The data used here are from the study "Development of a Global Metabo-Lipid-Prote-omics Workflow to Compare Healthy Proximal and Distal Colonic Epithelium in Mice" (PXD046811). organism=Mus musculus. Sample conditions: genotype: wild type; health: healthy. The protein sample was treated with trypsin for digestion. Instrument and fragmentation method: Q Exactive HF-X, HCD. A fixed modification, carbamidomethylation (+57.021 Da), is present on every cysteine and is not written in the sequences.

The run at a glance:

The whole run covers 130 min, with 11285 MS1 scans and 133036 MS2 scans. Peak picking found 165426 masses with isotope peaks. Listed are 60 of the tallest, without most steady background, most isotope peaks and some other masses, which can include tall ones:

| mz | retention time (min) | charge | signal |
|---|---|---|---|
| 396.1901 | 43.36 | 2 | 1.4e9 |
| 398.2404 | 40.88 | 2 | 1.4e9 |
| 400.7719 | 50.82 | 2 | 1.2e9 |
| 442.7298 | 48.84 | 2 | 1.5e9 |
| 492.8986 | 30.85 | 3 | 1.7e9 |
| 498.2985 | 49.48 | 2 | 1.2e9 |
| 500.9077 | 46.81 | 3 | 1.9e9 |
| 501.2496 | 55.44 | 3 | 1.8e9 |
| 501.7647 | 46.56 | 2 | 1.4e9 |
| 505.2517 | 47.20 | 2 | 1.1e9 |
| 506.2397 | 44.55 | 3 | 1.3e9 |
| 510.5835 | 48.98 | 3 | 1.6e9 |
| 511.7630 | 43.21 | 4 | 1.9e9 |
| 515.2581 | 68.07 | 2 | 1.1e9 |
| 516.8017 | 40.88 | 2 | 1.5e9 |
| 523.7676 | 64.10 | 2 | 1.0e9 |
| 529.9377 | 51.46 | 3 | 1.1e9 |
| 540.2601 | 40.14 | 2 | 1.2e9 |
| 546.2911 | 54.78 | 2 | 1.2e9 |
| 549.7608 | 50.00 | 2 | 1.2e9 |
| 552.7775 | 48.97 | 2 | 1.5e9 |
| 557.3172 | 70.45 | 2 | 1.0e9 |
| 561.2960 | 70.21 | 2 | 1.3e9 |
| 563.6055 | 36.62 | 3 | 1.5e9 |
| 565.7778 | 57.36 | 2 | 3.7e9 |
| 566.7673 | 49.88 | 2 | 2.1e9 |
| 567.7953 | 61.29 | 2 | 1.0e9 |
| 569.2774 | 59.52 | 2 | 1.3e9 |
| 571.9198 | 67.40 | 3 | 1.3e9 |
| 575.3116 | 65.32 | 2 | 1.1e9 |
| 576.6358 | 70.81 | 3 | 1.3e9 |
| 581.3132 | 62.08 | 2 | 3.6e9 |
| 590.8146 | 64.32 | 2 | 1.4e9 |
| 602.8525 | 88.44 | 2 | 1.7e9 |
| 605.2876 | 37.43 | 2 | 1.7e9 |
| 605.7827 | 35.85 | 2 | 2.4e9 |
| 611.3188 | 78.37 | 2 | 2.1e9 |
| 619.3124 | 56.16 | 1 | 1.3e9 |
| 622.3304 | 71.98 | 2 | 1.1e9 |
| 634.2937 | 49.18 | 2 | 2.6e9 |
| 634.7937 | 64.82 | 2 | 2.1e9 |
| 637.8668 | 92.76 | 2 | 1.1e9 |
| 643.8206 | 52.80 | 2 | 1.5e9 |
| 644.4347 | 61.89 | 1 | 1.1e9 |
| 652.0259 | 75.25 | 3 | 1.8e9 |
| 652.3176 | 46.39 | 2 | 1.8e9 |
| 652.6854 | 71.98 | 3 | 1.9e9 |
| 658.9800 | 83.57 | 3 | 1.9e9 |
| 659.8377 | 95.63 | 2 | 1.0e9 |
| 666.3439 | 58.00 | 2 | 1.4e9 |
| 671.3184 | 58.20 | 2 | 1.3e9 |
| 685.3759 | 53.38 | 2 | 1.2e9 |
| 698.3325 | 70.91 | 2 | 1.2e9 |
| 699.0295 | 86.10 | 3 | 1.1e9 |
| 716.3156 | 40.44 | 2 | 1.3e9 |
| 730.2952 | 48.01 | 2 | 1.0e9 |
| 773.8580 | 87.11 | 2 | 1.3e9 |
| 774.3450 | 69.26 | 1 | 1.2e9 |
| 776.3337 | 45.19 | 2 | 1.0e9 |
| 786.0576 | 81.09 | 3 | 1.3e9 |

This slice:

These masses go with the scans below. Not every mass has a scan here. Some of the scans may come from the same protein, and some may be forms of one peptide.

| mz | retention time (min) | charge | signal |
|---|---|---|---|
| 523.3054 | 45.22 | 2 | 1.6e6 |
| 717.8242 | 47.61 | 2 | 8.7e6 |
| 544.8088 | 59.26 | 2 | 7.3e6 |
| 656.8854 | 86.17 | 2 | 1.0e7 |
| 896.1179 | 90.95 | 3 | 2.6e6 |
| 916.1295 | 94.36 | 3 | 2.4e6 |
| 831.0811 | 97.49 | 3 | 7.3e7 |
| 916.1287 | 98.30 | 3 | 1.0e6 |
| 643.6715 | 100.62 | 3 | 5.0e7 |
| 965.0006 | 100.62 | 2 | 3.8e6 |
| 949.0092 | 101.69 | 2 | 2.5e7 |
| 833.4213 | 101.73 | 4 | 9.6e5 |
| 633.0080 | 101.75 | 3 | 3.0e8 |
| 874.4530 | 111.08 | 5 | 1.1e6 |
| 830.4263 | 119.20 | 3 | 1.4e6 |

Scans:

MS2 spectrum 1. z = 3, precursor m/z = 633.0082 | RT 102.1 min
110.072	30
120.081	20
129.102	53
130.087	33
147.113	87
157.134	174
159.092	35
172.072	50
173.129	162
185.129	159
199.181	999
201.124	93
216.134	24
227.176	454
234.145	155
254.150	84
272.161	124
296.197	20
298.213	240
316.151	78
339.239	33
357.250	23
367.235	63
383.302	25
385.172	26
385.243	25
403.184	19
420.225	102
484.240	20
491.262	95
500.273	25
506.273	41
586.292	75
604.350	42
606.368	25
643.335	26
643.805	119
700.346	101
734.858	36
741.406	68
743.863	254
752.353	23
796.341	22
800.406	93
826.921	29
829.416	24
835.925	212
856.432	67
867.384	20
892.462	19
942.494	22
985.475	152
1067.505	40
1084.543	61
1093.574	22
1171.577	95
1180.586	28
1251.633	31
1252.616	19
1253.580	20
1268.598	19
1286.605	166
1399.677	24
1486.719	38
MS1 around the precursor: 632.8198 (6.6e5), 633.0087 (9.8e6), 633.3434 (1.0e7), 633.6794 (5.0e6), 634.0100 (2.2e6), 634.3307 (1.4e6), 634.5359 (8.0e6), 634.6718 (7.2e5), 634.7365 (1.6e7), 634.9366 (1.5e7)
Ion assignments:
m/z 147.113: y1
m/z 234.145: y2
m/z 420.225: y3
m/z 491.262: y4
m/z 604.350: y5
m/z 741.406: y6
m/z 856.432: y7
m/z 985.475: y8
m/z 1084.543: y9
m/z 1171.577: y10
m/z 586.292: y10^2
m/z 1286.605: y11
m/z 643.805: y11^2
m/z 1399.677: y12
m/z 700.346: y12^2
m/z 1486.719: y13
m/z 743.863: y13^2
m/z 800.406: y14^2
m/z 835.925: y15^2
m/z 892.462: y16^2
m/z 227.176: b2
m/z 298.213: b3
m/z 129.102: y1-H2O
m/z 130.087: y1-NH3
m/z 216.134: y2-H2O
m/z 484.240: y8-H2O^2
m/z 1268.598: y11-H2O
m/z 734.858: y13-H2O^2
m/z 826.921: y15-H2O^2
m/z 199.181: a2
m/z 157.134: int IA-CO
m/z 173.129: int LS-CO
m/z 185.129: int IA
m/z 201.124: int LS
m/z 254.150: int ALS-H2O
m/z 272.161: int ALS
m/z 316.151: int SID
m/z 385.243: int IALS
m/z 403.184: int SIDS
m/z 110.072: H immonium
m/z 159.092: W immonium
Putative IDs:
1. LIALSIDSVEDHLAWSK (confidence 0.99)
Protein: Peroxiredoxin-6 (Prdx6, O08709)

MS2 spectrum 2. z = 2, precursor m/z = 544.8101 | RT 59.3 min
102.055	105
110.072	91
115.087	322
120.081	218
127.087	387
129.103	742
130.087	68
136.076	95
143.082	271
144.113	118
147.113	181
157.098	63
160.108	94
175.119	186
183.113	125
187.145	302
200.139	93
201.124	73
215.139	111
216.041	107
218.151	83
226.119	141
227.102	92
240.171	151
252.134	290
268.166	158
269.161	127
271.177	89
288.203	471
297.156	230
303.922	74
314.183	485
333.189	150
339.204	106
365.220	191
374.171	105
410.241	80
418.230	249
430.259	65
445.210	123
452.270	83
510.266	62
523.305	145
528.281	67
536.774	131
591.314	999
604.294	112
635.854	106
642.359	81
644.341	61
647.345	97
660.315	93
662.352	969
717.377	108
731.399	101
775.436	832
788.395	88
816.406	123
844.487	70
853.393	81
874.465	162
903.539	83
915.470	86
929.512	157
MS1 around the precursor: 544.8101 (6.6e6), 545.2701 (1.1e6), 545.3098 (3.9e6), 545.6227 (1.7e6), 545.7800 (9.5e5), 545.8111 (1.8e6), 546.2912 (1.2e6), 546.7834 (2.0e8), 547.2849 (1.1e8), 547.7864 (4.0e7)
Ion assignments:
m/z 147.113: y1
m/z 218.151: y2
m/z 365.220: y3
m/z 591.314: y5
m/z 662.352: y6
m/z 775.436: y7
m/z 903.539: y8
m/z 452.270: y8^2
m/z 314.183: b3
m/z 129.103: y1-H2O
m/z 130.087: y1-NH3
m/z 200.139: y2-H2O
m/z 201.124: y2-NH3
m/z 644.341: y6-H2O
m/z 297.156: b3-NH3
m/z 410.241: b4-NH3
m/z 374.171: int PEF
m/z 445.210: int APEF
m/z 102.055: E immonium
m/z 120.081: F immonium
Putative IDs:
1. [Carbamyl]-AAKLAPEFAK (confidence 0.50)
2. AAK[Carbamyl]LAPEFAK (confidence 0.35)
Protein: Peroxiredoxin-6 (Prdx6, O08709)

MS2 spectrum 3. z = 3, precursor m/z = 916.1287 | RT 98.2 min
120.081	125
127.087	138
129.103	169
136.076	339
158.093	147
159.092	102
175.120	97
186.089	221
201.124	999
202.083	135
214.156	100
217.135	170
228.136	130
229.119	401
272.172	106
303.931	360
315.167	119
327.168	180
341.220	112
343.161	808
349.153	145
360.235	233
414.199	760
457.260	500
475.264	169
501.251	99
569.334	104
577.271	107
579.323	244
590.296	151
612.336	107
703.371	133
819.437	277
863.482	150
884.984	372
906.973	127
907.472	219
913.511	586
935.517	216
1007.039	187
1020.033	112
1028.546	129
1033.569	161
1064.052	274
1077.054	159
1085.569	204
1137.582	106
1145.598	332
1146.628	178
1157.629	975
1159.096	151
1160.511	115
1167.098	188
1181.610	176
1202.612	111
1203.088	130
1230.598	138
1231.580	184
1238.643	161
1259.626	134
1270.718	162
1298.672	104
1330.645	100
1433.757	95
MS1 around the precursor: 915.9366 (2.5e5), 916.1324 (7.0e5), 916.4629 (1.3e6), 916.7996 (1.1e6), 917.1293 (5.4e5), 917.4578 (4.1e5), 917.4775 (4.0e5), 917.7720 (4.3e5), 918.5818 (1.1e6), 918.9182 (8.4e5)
Ion assignments:
m/z 175.120: y1
m/z 360.235: y3
m/z 475.264: y4
m/z 590.296: y5
m/z 703.371: y6
m/z 913.511: y8
m/z 457.260: y8^2
m/z 1157.629: y10
m/z 579.323: y10^2
m/z 1270.718: y11
m/z 884.984: y15^2
m/z 935.517: y16^2
m/z 1028.546: y18^2
m/z 1085.569: y19^2
m/z 1167.098: y20^2
m/z 1202.612: y21^2
m/z 1259.626: y22^2
m/z 229.119: b2
m/z 343.161: b3
m/z 414.199: b4
m/z 577.271: b5
m/z 158.093: y1-NH3
m/z 1020.033: y18-NH3^2
m/z 1077.054: y19-NH3^2
m/z 201.124: a2
m/z 315.167: a3
m/z 186.089: int NA
m/z 228.136: int IN
m/z 349.153: int NAY
m/z 612.336: int PTEK[Carbamyl]L
m/z 120.081: F immonium
m/z 136.076: Y immonium
Putative IDs:
1. DINAYNGETPTEK[Carbamyl]LPFPIIDDKGR (confidence 0.80)
Protein: Peroxiredoxin-6 (Prdx6, O08709), if the peptide is right

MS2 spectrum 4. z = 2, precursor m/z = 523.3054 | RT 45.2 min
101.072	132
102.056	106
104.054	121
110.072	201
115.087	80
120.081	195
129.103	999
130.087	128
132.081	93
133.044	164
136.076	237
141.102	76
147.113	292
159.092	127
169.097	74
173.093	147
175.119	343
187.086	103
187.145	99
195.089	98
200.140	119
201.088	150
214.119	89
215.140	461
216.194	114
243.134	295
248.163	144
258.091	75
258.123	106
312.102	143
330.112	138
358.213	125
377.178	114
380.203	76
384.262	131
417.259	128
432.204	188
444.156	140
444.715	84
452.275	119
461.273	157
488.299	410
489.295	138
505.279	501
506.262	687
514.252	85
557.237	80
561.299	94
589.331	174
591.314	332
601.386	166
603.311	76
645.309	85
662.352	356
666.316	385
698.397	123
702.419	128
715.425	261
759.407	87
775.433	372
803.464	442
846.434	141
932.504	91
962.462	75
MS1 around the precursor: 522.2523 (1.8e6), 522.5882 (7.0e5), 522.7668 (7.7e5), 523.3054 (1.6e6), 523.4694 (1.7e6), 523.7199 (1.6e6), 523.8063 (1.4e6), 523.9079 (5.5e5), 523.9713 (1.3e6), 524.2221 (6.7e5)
Ion assignments:
m/z 147.113: y1
m/z 591.314: y5
m/z 662.352: y6
m/z 775.433: y7
m/z 384.262: b4
m/z 129.103: y1-H2O
m/z 130.087: y1-NH3
m/z 200.140: y2-H2O
m/z 115.087: a2
m/z 102.056: E immonium
m/z 120.081: F immonium
Putative IDs:
1. AAKLAPEFAK (confidence 0.99)
Protein: Peroxiredoxin-6 (Prdx6, O08709)

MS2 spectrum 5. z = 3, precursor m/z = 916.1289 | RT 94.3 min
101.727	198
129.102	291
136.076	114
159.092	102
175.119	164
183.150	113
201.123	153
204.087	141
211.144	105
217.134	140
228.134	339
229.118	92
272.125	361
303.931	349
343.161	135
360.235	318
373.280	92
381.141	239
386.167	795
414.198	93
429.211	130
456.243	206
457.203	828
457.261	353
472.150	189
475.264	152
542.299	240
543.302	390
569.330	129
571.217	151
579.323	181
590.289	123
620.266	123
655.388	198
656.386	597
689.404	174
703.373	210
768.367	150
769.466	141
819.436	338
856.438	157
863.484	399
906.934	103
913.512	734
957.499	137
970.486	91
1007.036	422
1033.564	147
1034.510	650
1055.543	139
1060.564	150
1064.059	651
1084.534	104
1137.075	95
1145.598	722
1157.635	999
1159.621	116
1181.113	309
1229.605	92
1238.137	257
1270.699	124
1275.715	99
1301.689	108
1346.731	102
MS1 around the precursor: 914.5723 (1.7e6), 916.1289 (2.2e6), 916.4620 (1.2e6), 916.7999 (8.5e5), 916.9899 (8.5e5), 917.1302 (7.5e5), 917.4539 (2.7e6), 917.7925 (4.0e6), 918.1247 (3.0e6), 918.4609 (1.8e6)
Ion assignments:
m/z 175.119: y1
m/z 360.235: y3
m/z 475.264: y4
m/z 590.289: y5
m/z 703.373: y6
m/z 913.512: y8
m/z 457.261: y8^2
m/z 1060.564: y9
m/z 1157.635: y10
m/z 579.323: y10^2
m/z 1270.699: y11
m/z 863.484: y15^2
m/z 1007.036: y18^2
m/z 1064.059: y19^2
m/z 1145.598: y20^2
m/z 1181.113: y21^2
m/z 1238.137: y22^2
m/z 272.125: b2
m/z 386.167: b3
m/z 457.203: b4
m/z 620.266: b5
m/z 1055.543: y19-NH3^2
m/z 1137.075: y20-NH3^2
m/z 1229.605: y22-NH3^2
m/z 429.211: a4
m/z 183.150: int LP-CO
m/z 201.123: int ID-CO
m/z 211.144: int LP
m/z 228.134: int IN
m/z 229.118: int ID
m/z 456.243: int PTEK
m/z 569.330: int PTEKL
m/z 136.076: Y immonium
Putative IDs:
1. [Carbamyl]-DINAYNGETPTEKLPFPIIDDKGR (confidence 0.85)
Protein: Peroxiredoxin-6 (Prdx6, O08709)

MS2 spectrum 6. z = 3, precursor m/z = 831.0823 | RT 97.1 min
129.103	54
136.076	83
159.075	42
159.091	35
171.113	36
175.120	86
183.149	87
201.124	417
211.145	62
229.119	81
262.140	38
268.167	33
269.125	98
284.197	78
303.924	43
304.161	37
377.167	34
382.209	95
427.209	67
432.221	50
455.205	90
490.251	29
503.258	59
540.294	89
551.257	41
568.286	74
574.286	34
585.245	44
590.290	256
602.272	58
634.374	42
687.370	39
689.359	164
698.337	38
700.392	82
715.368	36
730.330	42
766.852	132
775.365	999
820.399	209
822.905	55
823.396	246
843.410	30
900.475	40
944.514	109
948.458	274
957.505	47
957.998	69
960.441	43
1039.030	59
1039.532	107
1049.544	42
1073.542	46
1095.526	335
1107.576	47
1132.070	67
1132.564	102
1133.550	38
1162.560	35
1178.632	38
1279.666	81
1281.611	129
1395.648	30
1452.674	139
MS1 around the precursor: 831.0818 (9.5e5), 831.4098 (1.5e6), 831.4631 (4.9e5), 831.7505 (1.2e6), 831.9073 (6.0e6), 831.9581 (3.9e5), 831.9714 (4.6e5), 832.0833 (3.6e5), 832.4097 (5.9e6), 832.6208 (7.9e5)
Ion assignments:
m/z 262.140: y2
m/z 377.167: y3
m/z 490.251: y4
m/z 700.392: y6
m/z 944.514: y8
m/z 900.475: y16^2
m/z 957.998: y17^2
m/z 1039.532: y18^2
m/z 1132.070: y20^2
m/z 229.119: b2
m/z 822.905: b15^2
m/z 129.103: y1-H2O
m/z 1049.544: b19-NH3^2
m/z 201.124: a2
m/z 136.076: Y immonium
m/z 1132.564: y20^2+i
Putative IDs:
1. DINAYN[Deamidated]GETPTEKLPFPIIDDK (confidence 0.65)
2. DIN[Deamidated]AYNGETPTEKLPFPIIDDK (confidence 0.20)
Protein: Peroxiredoxin-6 (Prdx6, O08709)

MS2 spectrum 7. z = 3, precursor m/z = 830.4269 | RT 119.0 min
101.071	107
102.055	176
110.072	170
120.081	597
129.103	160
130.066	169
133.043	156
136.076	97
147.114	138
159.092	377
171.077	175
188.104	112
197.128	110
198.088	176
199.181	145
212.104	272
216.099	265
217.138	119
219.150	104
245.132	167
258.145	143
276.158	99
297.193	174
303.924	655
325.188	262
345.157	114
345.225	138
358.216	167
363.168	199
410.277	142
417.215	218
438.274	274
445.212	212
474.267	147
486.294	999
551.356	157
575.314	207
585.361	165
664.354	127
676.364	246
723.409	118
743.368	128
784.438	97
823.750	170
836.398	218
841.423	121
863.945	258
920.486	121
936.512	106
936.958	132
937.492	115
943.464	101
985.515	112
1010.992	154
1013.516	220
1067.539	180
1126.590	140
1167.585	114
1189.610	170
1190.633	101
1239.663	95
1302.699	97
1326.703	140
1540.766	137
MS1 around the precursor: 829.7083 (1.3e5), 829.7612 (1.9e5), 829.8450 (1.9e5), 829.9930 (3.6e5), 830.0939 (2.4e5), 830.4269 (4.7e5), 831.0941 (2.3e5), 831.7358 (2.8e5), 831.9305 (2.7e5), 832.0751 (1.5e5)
Ion assignments:
m/z 345.225: y3
m/z 474.267: y4
m/z 575.314: y5
m/z 676.364: y6
m/z 836.398: y7
m/z 936.958: y16^2
m/z 920.486: b8-H2O
m/z 102.055: E immonium
m/z 110.072: H immonium
m/z 120.081: F immonium
m/z 133.043: C(cam) immonium
m/z 159.092: W immonium
Putative IDs:
1. WGILFSHPRDFTPVCTTELGR (confidence 0.90)
Protein: Peroxiredoxin-6 (Prdx6, O08709)

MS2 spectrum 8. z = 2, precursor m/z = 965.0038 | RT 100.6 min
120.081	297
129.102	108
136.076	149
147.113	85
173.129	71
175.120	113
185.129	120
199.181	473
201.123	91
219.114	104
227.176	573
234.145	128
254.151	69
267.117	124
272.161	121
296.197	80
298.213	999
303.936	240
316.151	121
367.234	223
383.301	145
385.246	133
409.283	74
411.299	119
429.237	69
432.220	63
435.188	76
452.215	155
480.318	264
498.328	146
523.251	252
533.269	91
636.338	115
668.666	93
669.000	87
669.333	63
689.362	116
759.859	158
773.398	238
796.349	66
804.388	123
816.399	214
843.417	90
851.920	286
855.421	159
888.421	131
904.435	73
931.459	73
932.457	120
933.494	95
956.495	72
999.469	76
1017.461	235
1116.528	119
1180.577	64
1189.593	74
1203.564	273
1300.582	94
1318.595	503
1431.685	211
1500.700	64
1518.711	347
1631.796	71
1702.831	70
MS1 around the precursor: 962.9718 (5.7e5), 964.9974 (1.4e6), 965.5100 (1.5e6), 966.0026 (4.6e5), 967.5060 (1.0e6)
Compared with scan 1, the neutral mass is about 31.99 Da heavier. Recurring here: that scan's b2, b3, y1 and y2. Shifted by that mass: scan 1's y3 to 452.215, y4 to 523.251, y5 to 636.338, y6 to 773.398, y7 to 888.421.
Ion assignments:
m/z 147.113: y1
m/z 234.145: y2
m/z 452.215: y3
m/z 523.251: y4
m/z 636.338: y5
m/z 773.398: y6
m/z 888.421: y7
m/z 1017.461: y8
m/z 1116.528: y9
m/z 1203.564: y10
m/z 1318.595: y11
m/z 1431.685: y12
m/z 1518.711: y13
m/z 759.859: y13^2
m/z 1631.796: y14
m/z 816.399: y14^2
m/z 1702.831: y15
m/z 851.920: y15^2
m/z 227.176: b2
m/z 298.213: b3
m/z 411.299: b4
m/z 498.328: b5
m/z 129.102: y1-H2O
m/z 435.188: y3-NH3
m/z 1300.582: y11-H2O
m/z 1500.700: y13-H2O
m/z 480.318: b5-H2O
m/z 199.181: a2
m/z 383.301: a4
m/z 956.495: prec-NH3^2
m/z 173.129: int LS-CO
m/z 185.129: int IA
m/z 201.123: int LS
m/z 254.151: int ALS-H2O
m/z 272.161: int ALS
m/z 316.151: int SID
m/z 385.246: int IALS
m/z 429.237: int LSID
Putative IDs:
1. LIALSIDSVEDHLAW[Dioxidation]SK (confidence 0.90)
Protein: Peroxiredoxin-6 (Prdx6, O08709)

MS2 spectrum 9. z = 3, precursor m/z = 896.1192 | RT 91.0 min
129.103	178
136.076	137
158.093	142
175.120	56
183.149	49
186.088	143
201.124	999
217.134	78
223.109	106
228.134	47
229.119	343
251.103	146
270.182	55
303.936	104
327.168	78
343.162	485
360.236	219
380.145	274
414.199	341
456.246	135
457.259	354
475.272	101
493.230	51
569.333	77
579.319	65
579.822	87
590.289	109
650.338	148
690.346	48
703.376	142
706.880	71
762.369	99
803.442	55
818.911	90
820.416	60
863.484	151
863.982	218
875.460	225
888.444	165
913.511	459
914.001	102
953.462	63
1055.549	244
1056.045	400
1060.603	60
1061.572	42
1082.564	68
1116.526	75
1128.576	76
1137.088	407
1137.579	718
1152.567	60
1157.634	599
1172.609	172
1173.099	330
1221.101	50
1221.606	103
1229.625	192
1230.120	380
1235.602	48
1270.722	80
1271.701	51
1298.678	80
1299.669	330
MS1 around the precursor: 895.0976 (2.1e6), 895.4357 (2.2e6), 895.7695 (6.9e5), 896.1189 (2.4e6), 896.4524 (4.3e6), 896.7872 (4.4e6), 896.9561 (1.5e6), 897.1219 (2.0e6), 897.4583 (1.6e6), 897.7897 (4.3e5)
Against scan 5, the neutral mass is about 60.03 Da lighter. Recurring here: that scan's y5, y6, y8, y8^2, y10, y10^2, y11 and y15^2.
Ion assignments:
m/z 175.120: y1
m/z 360.236: y3
m/z 590.289: y5
m/z 703.376: y6
m/z 913.511: y8
m/z 457.259: y8^2
m/z 1157.634: y10
m/z 579.319: y10^2
m/z 1270.722: y11
m/z 863.484: y15^2
m/z 914.001: y16^2
m/z 1055.549: y19^2
m/z 1137.088: y20^2
m/z 1172.609: y21^2
m/z 1229.625: y22^2
m/z 229.119: b2
m/z 343.162: b3
m/z 414.199: b4
m/z 158.093: y1-NH3
m/z 1128.576: y20-NH3^2
m/z 1221.101: y22-NH3^2
m/z 201.124: a2
m/z 186.088: int NA
m/z 228.134: int IN
m/z 456.246: int PTEK
m/z 569.333: int PTEKL
m/z 136.076: Y immonium
m/z 579.822: y10^2+i
m/z 863.982: y15^2+i
m/z 1056.045: y19^2+i
m/z 1221.606: y22-NH3^2+i
m/z 1230.120: y22^2+i
Putative IDs:
1. DINAYN[Ammonia-loss]GETPTEKLPFPIIDDKGR (confidence 0.70)
Protein: Peroxiredoxin-6 (Prdx6, O08709), if the peptide is right

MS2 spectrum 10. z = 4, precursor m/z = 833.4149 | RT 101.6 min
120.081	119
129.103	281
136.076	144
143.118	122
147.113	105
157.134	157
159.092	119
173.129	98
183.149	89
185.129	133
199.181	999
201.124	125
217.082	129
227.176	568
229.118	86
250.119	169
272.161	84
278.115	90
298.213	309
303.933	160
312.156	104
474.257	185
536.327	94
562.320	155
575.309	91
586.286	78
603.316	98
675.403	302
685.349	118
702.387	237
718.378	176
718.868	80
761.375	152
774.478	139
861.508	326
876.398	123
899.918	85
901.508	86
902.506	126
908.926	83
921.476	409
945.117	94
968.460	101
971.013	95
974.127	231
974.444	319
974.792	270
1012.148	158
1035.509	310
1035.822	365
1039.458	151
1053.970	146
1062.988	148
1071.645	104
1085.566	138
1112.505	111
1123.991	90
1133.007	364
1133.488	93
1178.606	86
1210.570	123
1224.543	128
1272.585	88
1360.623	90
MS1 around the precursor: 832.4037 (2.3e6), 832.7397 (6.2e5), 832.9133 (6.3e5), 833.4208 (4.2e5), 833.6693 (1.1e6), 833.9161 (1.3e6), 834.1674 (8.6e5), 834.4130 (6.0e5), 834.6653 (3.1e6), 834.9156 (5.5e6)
Compared with scan 1, the neutral mass is about 1433.63 Da heavier. The peaks in common include that scan's b2, b3 and y1. Moved by the same mass, divided by the ion's charge: that scan's y11^2 to 1360.623 (y24^2 here).
Ion assignments:
m/z 147.113: y1
m/z 474.257: y4
m/z 575.309: y5
m/z 761.375: y7
m/z 876.398: y8
m/z 1039.458: y9
m/z 1224.543: y11
m/z 1360.623: y24^2
m/z 945.117: y25^3
m/z 974.127: y26^3
m/z 1035.509: y28^3
m/z 227.176: b2
m/z 298.213: b3
m/z 129.103: y1-H2O
m/z 229.118: y4-NH3^2
m/z 199.181: a2
m/z 272.161: int ALS
m/z 136.076: Y immonium
m/z 159.092: W immonium
Putative IDs:
1. LIALSIDSVEDHLAWSKDINAYN[Deamidated]GETPTEK (confidence 0.90)
Protein: Peroxiredoxin-6 (Prdx6, O08709)

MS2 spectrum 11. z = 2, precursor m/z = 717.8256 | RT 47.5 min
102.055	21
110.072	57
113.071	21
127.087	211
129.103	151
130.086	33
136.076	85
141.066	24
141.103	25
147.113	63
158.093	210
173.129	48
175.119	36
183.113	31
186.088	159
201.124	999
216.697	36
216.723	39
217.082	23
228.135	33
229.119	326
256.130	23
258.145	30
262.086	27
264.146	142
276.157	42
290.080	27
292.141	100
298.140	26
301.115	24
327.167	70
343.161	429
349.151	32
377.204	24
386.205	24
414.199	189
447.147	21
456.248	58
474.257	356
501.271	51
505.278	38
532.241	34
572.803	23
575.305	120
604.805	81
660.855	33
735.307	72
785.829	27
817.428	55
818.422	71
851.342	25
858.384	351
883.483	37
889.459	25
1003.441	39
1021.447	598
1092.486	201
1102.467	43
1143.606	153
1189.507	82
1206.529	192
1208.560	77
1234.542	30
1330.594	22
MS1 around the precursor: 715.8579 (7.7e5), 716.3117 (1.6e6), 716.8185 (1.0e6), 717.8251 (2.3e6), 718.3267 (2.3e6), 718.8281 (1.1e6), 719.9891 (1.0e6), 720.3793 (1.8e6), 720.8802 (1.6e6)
Relative to scan 10, the neutral mass is about 1895.99 Da lighter. Recurring here: that scan's y1, y4 and y5.
Ion assignments:
m/z 147.113: y1
m/z 276.157: y2
m/z 377.204: y3
m/z 474.257: y4
m/z 575.305: y5
m/z 858.384: y8
m/z 1021.447: y9
m/z 1092.486: y10
m/z 1206.529: y11
m/z 229.119: b2
m/z 343.161: b3
m/z 414.199: b4
m/z 129.103: y1-H2O
m/z 130.086: y1-NH3
m/z 258.145: y2-H2O
m/z 456.248: y4-H2O
m/z 1003.441: y9-H2O
m/z 1189.507: y11-NH3
m/z 201.124: a2
m/z 386.205: a4
m/z 158.093: int NA-CO
m/z 186.088: int NA
m/z 228.135: int IN
m/z 349.151: int NAY
m/z 102.055: E immonium
m/z 136.076: Y immonium
Putative IDs:
1. DINAYN[Ammonia-loss]GETPTEK (confidence 0.70)
Protein: Peroxiredoxin-6 (Prdx6, O08709), if the peptide is right

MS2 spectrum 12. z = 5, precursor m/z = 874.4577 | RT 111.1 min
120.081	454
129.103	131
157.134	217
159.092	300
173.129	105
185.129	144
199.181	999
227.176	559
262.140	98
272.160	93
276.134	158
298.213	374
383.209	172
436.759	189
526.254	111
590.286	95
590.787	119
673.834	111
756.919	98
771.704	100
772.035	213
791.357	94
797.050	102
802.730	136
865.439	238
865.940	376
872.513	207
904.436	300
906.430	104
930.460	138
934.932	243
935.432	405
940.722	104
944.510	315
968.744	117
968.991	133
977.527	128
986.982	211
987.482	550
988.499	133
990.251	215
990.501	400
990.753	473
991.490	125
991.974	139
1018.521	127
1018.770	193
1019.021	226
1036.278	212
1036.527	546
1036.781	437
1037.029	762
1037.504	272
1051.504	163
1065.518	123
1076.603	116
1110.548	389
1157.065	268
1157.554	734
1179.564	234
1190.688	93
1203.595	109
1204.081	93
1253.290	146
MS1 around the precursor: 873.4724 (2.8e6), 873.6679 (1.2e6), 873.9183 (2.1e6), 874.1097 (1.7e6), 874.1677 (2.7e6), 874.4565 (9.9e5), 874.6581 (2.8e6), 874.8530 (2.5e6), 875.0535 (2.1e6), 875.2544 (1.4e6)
Ion assignments:
m/z 262.140: y2
m/z 944.510: y8
m/z 756.919: y13^2
m/z 1253.290: y33^3
m/z 227.176: b2
m/z 298.213: b3
m/z 129.103: y1-H2O
m/z 199.181: a2
m/z 272.160: int ALS
m/z 120.081: F immonium
m/z 159.092: W immonium
Putative IDs:
1. LIALSIDSVEDHLAWSKDINAYNGETPTEKLPFPIIDDK (confidence 0.60)
Protein: Peroxiredoxin-6 (Prdx6, O08709), if the peptide is right
Another precursor seems to contribute: FRCPETLFQPSFIGMESAGIHETTYNSIMK (4+, m/z 873.66): b6 791.357, b7 904.436, b8 1051.504, b9 1179.564

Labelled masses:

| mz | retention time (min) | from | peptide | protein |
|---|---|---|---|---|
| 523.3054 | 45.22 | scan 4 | AAKLAPEFAK | Prdx6 |
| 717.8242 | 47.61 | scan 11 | DINAYN[Ammonia-loss]GETPTEK (uncertain) | Prdx6, if the peptide is right |
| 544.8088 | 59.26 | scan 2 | [Carbamyl]-AAKLAPEFAK (site uncertain) | Prdx6 |
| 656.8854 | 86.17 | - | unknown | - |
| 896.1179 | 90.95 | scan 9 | DINAYN[Ammonia-loss]GETPTEKLPFPIIDDKGR (uncertain) | Prdx6, if the peptide is right |
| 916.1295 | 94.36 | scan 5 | [Carbamyl]-DINAYNGETPTEKLPFPIIDDKGR | Prdx6 |
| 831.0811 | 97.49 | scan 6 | DINAYN[Deamidated]GETPTEKLPFPIIDDK (site uncertain) | Prdx6 |
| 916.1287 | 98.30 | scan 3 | DINAYNGETPTEK[Carbamyl]LPFPIIDDKGR (uncertain) | Prdx6, if the peptide is right |
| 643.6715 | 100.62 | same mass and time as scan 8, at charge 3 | LIALSIDSVEDHLAW[Dioxidation]SK | Prdx6 |
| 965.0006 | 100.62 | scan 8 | LIALSIDSVEDHLAW[Dioxidation]SK | Prdx6 |
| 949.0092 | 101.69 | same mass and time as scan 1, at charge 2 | LIALSIDSVEDHLAWSK | Prdx6 |
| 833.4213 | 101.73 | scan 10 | LIALSIDSVEDHLAWSKDINAYN[Deamidated]GETPTEK | Prdx6 |
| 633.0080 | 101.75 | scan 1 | LIALSIDSVEDHLAWSK | Prdx6 |
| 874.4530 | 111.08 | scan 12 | LIALSIDSVEDHLAWSKDINAYNGETPTEKLPFPIIDDK (uncertain) | Prdx6, if the peptide is right |
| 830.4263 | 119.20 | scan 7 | WGILFSHPRDFTPVCTTELGR | Prdx6 |

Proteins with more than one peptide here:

- Scans 1, 2, 4, 5, 6, 7, 8 and 10: 6 peptides of Peroxiredoxin-6 (Prdx6, O08709). These scans cover residues 33-63 and 68-108 of its 224 residues. Scans 3, 9, 11 and 12 may belong here too.